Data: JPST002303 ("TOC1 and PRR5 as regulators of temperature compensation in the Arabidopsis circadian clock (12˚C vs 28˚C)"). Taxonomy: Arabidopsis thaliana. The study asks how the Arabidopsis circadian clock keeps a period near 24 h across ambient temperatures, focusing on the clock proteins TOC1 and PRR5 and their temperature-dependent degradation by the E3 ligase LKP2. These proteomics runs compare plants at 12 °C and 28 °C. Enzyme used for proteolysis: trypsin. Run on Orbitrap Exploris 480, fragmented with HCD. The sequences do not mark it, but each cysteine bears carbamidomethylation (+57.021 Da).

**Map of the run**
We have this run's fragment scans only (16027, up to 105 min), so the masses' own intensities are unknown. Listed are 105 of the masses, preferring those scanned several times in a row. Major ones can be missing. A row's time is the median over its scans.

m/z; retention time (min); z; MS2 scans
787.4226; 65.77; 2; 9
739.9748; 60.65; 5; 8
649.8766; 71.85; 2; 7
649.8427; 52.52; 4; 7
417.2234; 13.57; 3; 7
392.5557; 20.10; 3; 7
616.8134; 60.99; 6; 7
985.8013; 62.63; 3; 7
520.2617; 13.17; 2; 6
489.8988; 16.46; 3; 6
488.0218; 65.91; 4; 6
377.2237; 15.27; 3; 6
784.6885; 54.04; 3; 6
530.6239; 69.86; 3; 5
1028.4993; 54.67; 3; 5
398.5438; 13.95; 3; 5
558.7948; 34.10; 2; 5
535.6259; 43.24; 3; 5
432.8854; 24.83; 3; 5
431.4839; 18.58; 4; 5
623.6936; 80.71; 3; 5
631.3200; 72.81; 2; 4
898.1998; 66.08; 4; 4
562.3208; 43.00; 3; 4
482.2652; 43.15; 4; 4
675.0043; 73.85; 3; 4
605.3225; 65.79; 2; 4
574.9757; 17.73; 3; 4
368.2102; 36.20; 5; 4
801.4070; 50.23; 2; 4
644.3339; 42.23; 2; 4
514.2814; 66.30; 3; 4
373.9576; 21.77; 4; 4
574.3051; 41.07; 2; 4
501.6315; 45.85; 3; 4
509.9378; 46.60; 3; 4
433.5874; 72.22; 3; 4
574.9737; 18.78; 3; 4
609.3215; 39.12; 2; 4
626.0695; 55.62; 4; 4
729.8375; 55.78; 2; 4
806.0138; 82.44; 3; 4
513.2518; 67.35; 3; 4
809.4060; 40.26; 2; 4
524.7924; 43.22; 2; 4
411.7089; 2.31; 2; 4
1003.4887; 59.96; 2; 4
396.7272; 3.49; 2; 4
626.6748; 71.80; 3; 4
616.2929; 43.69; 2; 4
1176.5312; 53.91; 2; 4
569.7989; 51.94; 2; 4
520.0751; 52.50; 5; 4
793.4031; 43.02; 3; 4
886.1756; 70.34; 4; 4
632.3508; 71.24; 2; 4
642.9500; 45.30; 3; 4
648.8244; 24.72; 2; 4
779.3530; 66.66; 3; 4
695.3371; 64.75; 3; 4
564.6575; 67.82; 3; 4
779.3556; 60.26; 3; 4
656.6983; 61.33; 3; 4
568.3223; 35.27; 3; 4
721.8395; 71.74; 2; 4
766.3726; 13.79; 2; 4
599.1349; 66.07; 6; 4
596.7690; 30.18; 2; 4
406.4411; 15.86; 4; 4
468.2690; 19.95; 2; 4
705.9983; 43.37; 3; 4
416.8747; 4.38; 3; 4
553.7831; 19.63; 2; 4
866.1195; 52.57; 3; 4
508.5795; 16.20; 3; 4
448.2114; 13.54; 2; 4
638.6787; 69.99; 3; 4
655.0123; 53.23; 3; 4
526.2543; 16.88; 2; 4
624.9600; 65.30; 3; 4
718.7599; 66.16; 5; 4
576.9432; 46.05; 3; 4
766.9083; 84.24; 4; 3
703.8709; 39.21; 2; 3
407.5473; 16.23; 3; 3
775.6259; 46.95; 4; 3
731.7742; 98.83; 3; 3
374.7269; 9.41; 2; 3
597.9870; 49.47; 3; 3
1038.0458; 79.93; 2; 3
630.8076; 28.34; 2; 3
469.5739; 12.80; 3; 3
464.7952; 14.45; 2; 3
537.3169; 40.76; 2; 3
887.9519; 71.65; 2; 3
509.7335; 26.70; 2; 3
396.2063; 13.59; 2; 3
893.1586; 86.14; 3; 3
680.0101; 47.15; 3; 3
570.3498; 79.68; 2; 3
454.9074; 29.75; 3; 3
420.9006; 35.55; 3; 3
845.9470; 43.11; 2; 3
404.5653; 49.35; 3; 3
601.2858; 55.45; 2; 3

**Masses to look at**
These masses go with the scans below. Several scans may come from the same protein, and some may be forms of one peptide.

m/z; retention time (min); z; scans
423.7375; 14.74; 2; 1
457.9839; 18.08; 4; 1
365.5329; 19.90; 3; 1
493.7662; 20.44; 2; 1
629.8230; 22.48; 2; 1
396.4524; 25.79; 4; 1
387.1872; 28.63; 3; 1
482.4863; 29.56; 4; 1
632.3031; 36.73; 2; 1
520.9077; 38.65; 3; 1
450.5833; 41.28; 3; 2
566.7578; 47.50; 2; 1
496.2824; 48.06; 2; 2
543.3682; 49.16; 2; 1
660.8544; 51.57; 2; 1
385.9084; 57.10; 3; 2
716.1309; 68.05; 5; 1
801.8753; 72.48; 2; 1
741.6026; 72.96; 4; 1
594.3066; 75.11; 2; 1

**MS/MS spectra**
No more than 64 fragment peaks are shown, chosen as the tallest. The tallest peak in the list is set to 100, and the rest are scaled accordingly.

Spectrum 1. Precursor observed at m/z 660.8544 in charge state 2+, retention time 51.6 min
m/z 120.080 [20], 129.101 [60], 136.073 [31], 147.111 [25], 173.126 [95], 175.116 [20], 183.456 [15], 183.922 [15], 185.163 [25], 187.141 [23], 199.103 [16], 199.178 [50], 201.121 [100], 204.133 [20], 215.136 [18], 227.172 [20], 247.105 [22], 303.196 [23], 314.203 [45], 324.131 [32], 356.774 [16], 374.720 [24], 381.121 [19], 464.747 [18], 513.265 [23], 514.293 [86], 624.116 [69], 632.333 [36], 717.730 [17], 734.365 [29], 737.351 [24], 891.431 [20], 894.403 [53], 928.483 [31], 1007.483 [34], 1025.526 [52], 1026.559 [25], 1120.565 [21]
Interpreted peaks: y1 147.111; y2 204.133; y3 303.196; y5 514.293; y8 894.403; y9 1007.483; y10 1120.565; b2 201.121; b3 314.203; y1-H2O 129.101; a2 173.126; int LI-CO 199.178; int LI 227.172; int CGY 381.121; Y immonium 136.073
Likeliest peptide: TVLICGYPNVGK - confident

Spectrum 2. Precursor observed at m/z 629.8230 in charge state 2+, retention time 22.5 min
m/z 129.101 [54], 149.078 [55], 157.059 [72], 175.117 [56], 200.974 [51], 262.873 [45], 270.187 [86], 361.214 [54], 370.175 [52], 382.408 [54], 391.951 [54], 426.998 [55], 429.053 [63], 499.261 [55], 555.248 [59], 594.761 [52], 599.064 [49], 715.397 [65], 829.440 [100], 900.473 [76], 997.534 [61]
Interpreted peaks: y1 175.117; y3 361.214; y7 715.397; y8 829.440; y9 900.473; y10 997.534; y10++ 499.261; b2-H2O 157.059
Likeliest peptide: SSSPANSPAVSVR - confident

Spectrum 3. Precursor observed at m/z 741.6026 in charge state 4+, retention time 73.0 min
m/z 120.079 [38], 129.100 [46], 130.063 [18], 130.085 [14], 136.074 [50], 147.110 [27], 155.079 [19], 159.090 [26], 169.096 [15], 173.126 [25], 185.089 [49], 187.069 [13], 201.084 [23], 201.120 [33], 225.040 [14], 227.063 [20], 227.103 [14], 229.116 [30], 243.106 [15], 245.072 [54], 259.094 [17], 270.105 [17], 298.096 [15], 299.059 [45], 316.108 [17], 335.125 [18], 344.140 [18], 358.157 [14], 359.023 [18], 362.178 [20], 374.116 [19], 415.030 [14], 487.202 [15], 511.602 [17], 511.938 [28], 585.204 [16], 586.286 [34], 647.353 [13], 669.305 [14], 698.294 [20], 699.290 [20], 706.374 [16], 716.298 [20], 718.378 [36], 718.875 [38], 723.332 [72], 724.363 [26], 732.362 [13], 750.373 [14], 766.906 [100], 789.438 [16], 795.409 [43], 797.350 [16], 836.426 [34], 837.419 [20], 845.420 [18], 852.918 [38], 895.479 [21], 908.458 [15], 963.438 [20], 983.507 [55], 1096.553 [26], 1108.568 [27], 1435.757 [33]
Interpreted peaks: y1 147.110; y6 586.286; y7 723.332; y7++ 362.178; y8 836.426; y9 983.507; y13 1435.757; y13++ 718.378; y14++ 766.906; y14+++ 511.602; y15++ 795.409; y16++ 852.918; b2 229.116; b3 358.157; b4 487.202; b6 716.298; y1-H2O 129.100; y1-NH3 130.085; y3-H2O++ 159.090; y17-H2O++ 908.458; b6-H2O 698.294; b7-H2O 797.350; a2 201.120; int DGP 270.105; int EDA 316.108; int VED 344.140; int DEE 374.116; F immonium 120.079; y14+++ iso1 511.938; y13++ iso1 718.875
Likeliest peptide: IDEEQTVEDAEDGPPELLFIHGGHTSK - fairly confident

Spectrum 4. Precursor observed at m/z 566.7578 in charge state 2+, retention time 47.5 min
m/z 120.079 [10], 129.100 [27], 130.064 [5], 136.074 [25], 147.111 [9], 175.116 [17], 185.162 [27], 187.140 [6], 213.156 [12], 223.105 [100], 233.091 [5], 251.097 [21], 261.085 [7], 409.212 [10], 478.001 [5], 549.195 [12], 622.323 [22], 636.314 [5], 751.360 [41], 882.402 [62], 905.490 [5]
Interpreted peaks: y1 175.116; y3 409.212; y5 622.323; y6 751.360; y7 882.402; b2 251.097; b2-H2O 233.091; a2 223.105; int ME 261.085; F immonium 120.079; Y immonium 136.074
Likeliest peptide: SYMENVFSR - confident

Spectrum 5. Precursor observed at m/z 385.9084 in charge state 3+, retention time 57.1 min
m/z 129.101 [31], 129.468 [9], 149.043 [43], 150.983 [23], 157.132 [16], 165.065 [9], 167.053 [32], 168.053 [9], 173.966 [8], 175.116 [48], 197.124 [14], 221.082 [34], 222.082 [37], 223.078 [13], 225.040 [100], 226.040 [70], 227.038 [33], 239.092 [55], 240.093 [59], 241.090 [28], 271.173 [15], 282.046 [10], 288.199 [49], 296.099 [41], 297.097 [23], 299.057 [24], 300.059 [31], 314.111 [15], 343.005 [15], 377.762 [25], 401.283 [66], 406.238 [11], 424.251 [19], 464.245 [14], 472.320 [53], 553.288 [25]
Interpreted peaks: none
Likeliest peptide: no reliable match

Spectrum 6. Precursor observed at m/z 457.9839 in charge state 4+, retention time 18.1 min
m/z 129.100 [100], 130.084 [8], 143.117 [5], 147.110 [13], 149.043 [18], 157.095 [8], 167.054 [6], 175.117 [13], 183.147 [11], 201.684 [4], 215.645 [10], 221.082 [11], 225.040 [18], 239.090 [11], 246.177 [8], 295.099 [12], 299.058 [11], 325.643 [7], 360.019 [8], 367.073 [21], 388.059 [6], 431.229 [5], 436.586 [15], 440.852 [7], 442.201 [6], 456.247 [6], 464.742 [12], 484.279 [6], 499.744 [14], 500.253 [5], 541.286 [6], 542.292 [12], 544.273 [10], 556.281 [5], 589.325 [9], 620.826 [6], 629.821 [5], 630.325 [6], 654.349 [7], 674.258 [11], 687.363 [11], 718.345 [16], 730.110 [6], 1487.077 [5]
Interpreted peaks: y1 147.110; y2 246.177; y4 484.279; y6 718.345; y8++ 464.742; y9++ 500.253; b10++ 556.281; y1-H2O 129.100; y1-NH3 130.084; y6-CH4SO 654.349; b8-H2O++ 442.201
Likeliest peptide: VKDDDEKAPLSM[+15.9949]THVK - fairly confident

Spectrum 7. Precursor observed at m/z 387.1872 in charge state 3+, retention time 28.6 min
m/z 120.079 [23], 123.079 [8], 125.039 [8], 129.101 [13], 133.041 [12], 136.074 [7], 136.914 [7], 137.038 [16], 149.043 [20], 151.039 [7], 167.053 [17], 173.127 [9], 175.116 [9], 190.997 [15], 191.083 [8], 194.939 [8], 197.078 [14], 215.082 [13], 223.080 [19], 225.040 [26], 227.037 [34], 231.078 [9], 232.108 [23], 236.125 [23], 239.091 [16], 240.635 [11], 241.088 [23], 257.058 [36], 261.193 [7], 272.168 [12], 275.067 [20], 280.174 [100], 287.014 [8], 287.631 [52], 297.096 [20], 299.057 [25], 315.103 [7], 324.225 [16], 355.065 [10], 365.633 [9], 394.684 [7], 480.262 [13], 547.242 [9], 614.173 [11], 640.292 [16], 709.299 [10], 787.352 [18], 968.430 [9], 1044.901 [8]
Interpreted peaks: y1 175.116; y2 272.168; y4 480.262; y4++ 240.635; y5 640.292; y6 787.352; a1 133.041; a2 232.108; F immonium 120.079
Likeliest peptide: CVIFCHAPR - confident

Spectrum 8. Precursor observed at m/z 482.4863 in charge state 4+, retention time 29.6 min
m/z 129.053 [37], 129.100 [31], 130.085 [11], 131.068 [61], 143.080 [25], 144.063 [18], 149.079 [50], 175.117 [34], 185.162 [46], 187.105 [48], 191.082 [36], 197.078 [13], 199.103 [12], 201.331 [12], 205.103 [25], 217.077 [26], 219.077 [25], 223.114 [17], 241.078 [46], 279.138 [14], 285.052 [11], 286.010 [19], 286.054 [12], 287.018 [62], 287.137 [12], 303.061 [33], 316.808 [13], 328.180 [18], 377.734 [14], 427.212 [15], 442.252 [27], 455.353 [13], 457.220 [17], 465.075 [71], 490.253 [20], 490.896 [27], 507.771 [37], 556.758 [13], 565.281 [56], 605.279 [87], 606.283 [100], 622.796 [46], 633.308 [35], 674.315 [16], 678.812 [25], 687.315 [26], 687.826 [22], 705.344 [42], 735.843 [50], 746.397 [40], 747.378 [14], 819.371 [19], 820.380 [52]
Interpreted peaks: y1 175.117; y6++ 377.734; y7++ 442.252; y8++ 507.771; y9++ 565.281; y10++ 622.796; y11++ 687.315; y12++ 735.843; y12+++ 490.896; b3 328.180; b4 457.220; y11-NH3++ 678.812; b14-H2O++ 819.371; a2 185.162
Likeliest peptide: VLDEPEDDMETRPKPR - confident

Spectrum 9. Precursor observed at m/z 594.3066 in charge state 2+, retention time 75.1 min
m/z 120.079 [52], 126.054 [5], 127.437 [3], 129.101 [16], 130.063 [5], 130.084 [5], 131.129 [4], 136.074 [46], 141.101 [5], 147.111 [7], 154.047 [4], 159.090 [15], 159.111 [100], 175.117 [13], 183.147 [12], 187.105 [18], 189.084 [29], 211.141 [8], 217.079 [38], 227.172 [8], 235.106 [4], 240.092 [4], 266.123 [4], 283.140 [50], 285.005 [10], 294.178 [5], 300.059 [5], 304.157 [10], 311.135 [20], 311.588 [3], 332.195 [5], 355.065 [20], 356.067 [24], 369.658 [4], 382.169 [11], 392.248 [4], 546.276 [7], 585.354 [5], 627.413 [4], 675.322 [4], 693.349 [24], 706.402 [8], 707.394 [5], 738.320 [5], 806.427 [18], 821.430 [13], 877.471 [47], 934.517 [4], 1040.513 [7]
Interpreted peaks: y1 175.117; y2 304.157; y4 546.276; y5 693.349; y6 806.427; y7 877.471; y8 1040.513; b2 311.135; b3 382.169; a2 283.140; int ALF 332.195; F immonium 120.079; Y immonium 136.074
Likeliest peptide: FYALFLEER - confident

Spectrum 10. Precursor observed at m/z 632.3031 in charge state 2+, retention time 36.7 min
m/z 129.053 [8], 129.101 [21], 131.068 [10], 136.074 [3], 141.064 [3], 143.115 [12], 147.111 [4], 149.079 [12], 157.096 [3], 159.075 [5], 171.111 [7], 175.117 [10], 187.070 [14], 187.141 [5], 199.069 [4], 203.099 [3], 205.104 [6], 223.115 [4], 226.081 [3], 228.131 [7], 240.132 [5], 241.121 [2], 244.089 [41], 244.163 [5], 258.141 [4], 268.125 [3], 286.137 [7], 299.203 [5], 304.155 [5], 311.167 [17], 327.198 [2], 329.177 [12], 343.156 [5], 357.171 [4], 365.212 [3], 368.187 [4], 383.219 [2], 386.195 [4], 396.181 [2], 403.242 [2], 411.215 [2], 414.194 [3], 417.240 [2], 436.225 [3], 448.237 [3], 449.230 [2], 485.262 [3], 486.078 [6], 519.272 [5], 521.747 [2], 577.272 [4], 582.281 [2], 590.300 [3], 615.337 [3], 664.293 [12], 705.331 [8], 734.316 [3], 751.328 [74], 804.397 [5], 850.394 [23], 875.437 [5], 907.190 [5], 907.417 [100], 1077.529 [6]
Interpreted peaks: y1 175.117; y2 304.155; y3 417.240; y4 577.272; y5 664.293; y6 751.328; y7 850.394; y8 907.417; y10 1077.529; b2 187.070; b3 244.089; b4 357.171; b5 414.194; y6-NH3 734.316; b3-H2O 226.081; b5-H2O 396.181; b7-H2O 582.281; a2 159.075; a4 329.177; a5 386.195; int GV-CO 129.101; int GL-CO 143.115; int GV 157.096; int GL 171.111; int GLG 228.131; int DGL 286.137; int GLGV 327.198; int DGLG 343.156
Likeliest peptide: ADGLGVSSCIER - confident

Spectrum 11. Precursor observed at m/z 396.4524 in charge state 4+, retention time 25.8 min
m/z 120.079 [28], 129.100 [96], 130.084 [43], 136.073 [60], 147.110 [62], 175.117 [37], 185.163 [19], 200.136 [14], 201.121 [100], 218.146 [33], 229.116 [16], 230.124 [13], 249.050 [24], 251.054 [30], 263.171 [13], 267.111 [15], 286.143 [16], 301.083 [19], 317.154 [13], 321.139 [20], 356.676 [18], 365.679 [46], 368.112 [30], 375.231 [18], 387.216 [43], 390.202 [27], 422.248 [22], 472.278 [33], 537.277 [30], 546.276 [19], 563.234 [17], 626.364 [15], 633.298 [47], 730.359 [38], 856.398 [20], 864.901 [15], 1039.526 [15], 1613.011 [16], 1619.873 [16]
Interpreted peaks: y1 175.117; y3++ 230.124; y4 546.276; y5 633.298; y5++ 317.154; y6 730.359; y6++ 365.679; b5++ 321.139; y6-H2O++ 356.676; y9-NH3 1039.526; F immonium 120.079
Likeliest peptide: M[+15.9949]KHNNVIPSSHFR - confident

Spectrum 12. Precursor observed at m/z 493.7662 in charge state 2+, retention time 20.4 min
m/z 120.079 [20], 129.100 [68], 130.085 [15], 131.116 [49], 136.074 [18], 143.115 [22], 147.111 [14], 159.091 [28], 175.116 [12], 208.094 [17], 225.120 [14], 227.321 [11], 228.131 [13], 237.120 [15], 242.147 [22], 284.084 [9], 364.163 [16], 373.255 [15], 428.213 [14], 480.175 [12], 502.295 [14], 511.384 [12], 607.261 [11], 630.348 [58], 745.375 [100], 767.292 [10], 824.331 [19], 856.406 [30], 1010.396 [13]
Interpreted peaks: y1 175.116; y3 373.255; y4 502.295; y6 630.348; y7 745.375; b2 242.147; y8-NH3 856.406; y8-H2O++ 428.213; b2-NH3 225.120
Likeliest peptide: LQDGAEVVR - confident

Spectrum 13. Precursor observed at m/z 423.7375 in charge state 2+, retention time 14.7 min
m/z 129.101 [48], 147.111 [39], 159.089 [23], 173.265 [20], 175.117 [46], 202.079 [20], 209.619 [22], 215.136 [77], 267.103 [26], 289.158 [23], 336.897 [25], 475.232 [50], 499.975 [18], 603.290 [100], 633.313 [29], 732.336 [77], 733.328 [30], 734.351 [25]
Interpreted peaks: none
Likeliest peptide: no confident match

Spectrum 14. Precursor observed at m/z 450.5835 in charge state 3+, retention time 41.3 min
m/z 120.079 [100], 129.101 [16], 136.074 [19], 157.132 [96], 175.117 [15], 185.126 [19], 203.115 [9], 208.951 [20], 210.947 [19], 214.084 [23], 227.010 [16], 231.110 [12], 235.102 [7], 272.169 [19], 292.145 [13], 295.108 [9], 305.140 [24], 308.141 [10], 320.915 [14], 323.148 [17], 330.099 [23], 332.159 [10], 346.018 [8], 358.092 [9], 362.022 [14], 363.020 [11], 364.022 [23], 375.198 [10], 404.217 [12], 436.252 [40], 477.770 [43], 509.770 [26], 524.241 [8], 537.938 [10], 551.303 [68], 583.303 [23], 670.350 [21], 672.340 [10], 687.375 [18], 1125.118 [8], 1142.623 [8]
Interpreted peaks: y1 175.117; y2 272.169; y6 687.375; y8++ 436.252; y9++ 509.770; y10++ 583.303; b2 185.126; y6-NH3 670.350; y9-CH4SO++ 477.770; y10-CH4SO++ 551.303; a2 157.132; int FM[+15.9949] 295.108; int M[+15.9949]AI 332.159; F immonium 120.079
Likeliest peptide: AIFM[+15.9949]AISATRPR - fairly confident

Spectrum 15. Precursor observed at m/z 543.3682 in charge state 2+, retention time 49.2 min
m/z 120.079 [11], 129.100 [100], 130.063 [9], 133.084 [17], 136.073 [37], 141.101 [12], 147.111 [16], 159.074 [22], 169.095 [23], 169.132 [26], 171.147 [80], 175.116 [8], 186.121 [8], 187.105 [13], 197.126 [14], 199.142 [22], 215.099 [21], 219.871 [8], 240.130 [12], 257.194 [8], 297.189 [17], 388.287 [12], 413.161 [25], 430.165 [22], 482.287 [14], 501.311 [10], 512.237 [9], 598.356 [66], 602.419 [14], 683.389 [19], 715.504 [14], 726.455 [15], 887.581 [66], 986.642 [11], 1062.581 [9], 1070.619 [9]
Interpreted peaks: y1 147.111; y3 388.287; y5 602.419; y6 715.504; y8 887.581; y9 986.642; b2 199.142; y1-H2O 129.100; y2-H2O 257.194; a2 171.147
Likeliest peptide: VVTALTLLKK - confident

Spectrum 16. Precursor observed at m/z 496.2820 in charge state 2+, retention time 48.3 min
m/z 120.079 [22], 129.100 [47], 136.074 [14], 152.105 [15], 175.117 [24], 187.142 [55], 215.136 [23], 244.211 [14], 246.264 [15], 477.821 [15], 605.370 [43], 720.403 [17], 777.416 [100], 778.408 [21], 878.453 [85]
Interpreted peaks: y1 175.117; y5 605.370; y7 777.416; b2 215.136; a2 187.142; F immonium 120.079
Likeliest peptide: ITGDFVLAR - confident

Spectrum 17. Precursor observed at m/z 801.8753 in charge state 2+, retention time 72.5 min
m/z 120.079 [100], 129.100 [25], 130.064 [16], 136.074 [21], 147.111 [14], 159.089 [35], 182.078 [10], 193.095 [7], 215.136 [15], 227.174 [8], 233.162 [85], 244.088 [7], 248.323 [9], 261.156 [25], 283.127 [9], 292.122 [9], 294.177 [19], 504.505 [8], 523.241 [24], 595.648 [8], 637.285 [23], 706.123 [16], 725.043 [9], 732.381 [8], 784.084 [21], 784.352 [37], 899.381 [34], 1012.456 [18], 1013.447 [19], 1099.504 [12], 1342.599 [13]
Interpreted peaks: y1 147.111; y2 294.177; y5 523.241; y6 637.285; y7 784.352; y8 899.381; y9 1012.456; y10 1099.504; b2 261.156; y1-H2O 129.100; a2 233.162; int EN 244.088; F immonium 120.079
Likeliest peptide: FLENSLDFNGGDFK - confident

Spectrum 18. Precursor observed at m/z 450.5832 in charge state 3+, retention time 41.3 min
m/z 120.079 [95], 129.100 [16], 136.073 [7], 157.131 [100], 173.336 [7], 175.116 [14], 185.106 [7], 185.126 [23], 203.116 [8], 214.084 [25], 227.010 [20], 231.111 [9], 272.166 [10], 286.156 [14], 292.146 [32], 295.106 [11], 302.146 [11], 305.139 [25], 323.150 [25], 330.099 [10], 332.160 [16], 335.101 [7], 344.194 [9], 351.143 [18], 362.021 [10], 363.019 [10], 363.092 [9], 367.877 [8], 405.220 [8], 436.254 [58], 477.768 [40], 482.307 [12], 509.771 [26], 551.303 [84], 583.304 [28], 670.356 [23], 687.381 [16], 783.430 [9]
Same precursor as scan 14 and at about the same time. Recurring here: scan 14's b2, y1, y2, y6, y8++, y9++ and y10++.
Interpreted peaks: y1 175.116; y2 272.166; y6 687.381; y6++ 344.194; y8++ 436.254; y9++ 509.771; y10++ 583.304; b2 185.126; y6-NH3 670.356; y9-CH4SO++ 477.768; y10-CH4SO++ 551.303; a2 157.131; int FM[+15.9949] 295.106; int M[+15.9949]AI 332.160; F immonium 120.079
Likeliest peptide: AIFM[+15.9949]AISATRPR - fairly confident

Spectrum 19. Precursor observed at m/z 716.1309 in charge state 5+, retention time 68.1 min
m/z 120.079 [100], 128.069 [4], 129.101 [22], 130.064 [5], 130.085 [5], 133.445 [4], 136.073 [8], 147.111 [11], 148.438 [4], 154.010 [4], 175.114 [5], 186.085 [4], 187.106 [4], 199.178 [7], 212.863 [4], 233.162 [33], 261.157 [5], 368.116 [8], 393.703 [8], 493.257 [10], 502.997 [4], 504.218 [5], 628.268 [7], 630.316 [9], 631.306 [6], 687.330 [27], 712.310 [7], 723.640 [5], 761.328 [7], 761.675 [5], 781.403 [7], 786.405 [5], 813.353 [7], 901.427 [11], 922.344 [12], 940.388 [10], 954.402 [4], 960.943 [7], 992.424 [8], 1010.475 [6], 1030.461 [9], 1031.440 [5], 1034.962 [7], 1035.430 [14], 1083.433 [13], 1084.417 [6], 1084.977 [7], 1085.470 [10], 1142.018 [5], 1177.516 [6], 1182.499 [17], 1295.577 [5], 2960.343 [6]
Interpreted peaks: y1 147.111; y5 493.257; y6 630.316; y7 687.330; y8 786.405; y8++ 393.703; y9 901.427; y10 1030.461; y11 1177.516; y21++ 1084.977; y21+++ 723.640; b2 261.157; b5 628.268; b9 954.402; b10 1083.433; b11 1182.499; b12 1295.577; y1-H2O 129.101; y1-NH3 130.085; a2 233.162; int DDH 368.116; F immonium 120.079; y21++ iso1 1085.470
Likeliest peptide: FLDDHPGGDEVILTSTGKDATDDFEDVGHSSTAK - fairly confident

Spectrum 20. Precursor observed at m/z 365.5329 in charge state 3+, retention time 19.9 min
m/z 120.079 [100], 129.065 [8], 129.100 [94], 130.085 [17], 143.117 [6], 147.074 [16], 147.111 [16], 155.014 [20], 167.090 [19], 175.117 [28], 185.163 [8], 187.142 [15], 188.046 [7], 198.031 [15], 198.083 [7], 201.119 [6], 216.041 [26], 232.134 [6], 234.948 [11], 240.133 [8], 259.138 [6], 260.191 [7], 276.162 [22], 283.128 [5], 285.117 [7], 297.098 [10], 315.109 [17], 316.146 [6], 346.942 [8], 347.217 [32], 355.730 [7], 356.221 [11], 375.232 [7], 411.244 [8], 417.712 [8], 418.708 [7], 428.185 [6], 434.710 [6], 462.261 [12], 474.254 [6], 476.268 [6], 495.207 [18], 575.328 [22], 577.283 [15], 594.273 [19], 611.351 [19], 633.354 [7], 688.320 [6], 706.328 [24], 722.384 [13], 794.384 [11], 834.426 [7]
Interpreted peaks: y1 175.117; y2 276.162; y3 375.232; y4 462.261; y5 577.283; y6 706.328; y7 834.426; y7++ 417.712; y8++ 474.254; y2-NH3 259.138; y6-H2O 688.320; F immonium 120.079
Likeliest peptide: FLKEDSVTR - confident

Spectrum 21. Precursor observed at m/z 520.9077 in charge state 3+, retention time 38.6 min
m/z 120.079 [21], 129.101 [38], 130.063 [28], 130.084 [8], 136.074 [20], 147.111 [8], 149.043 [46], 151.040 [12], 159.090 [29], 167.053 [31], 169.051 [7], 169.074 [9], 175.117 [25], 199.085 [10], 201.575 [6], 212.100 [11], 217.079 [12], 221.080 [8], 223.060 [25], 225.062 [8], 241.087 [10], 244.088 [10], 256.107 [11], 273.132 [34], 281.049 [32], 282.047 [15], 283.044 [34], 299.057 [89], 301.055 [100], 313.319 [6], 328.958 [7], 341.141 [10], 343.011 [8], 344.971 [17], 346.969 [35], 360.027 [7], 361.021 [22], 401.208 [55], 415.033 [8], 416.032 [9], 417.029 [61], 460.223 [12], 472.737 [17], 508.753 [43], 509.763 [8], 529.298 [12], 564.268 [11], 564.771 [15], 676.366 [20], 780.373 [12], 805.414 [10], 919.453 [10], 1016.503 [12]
Interpreted peaks: y1 175.117; y3 401.208; y4 529.298; y5 676.366; y6 805.414; y7 919.453; y7++ 460.223; y8 1016.503; y8++ 508.753; y9-H2O++ 564.268; y9-NH3++ 564.771; a2 273.132; int EPN 341.141; F immonium 120.079; W immonium 159.090
Likeliest peptide: NWDEPNEFKPER - confident

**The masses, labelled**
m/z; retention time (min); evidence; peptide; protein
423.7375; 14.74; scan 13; unknown; -
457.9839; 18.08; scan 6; VKDDDEKAPLSM[+15.9949]THVK; CYP706A1
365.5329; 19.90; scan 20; FLKEDSVTR; BRR2A
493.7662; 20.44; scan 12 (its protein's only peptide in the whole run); LQDGAEVVR; FATB (rests on one peptide)
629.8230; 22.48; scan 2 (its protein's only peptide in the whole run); SSSPANSPAVSVR; Uncharacterized protein T31B5_80 (Q9LYV0) (rests on one peptide)
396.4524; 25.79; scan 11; M[+15.9949]KHNNVIPSSHFR; RPL13D
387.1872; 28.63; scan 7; CVIFCHAPR; BRR2A (or a close relative)
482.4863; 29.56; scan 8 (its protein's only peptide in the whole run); VLDEPEDDMETRPKPR; hypothetical protein (A0A7G2FIF1) (rests on one peptide)
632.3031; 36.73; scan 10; ADGLGVSSCIER; KAS1
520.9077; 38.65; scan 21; NWDEPNEFKPER; CYP706A1
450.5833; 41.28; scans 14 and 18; AIFM[+15.9949]AISATRPR; At5g35200
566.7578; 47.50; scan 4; SYMENVFSR; DHAR3
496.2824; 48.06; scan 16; ITGDFVLAR; SOUL-1
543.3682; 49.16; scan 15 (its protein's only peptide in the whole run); VVTALTLLKK; PBB2 (rests on one peptide)
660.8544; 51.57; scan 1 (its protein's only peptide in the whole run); TVLICGYPNVGK; At1g50920 (rests on one peptide)
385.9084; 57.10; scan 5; unknown; -
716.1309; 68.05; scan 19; FLDDHPGGDEVILTSTGKDATDDFEDVGHSSTAK; CYTB5-D
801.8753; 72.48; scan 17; FLENSLDFNGGDFK; CYP706A1
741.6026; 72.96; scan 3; IDEEQTVEDAEDGPPELLFIHGGHTSK; MSI1
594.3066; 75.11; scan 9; FYALFLEER; At5g35200

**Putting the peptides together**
- Scans 6, 17 and 21: 3 peptides of Cytochrome P450, family 706, subfamily A, polypeptide 1 (CYP706A1, F4JLY4). These scans cover residues 331-346 and 458-483 of its 557 residues.
- Scans 7 and 20: 2 peptides of DExH-box ATP-dependent RNA helicase DExH12 (BRR2A, Q9SYP1). These scans cover residues 775-783 and 1729-1737 of its 2171 residues. 1 of the peptides could also come from a close relative.
- Scans 9, 14 and 18: 2 peptides of Putative clathrin assembly protein At5g35200 (At5g35200, Q9LHS0). These scans cover residues 58-69 and 147-155 of its 544 residues.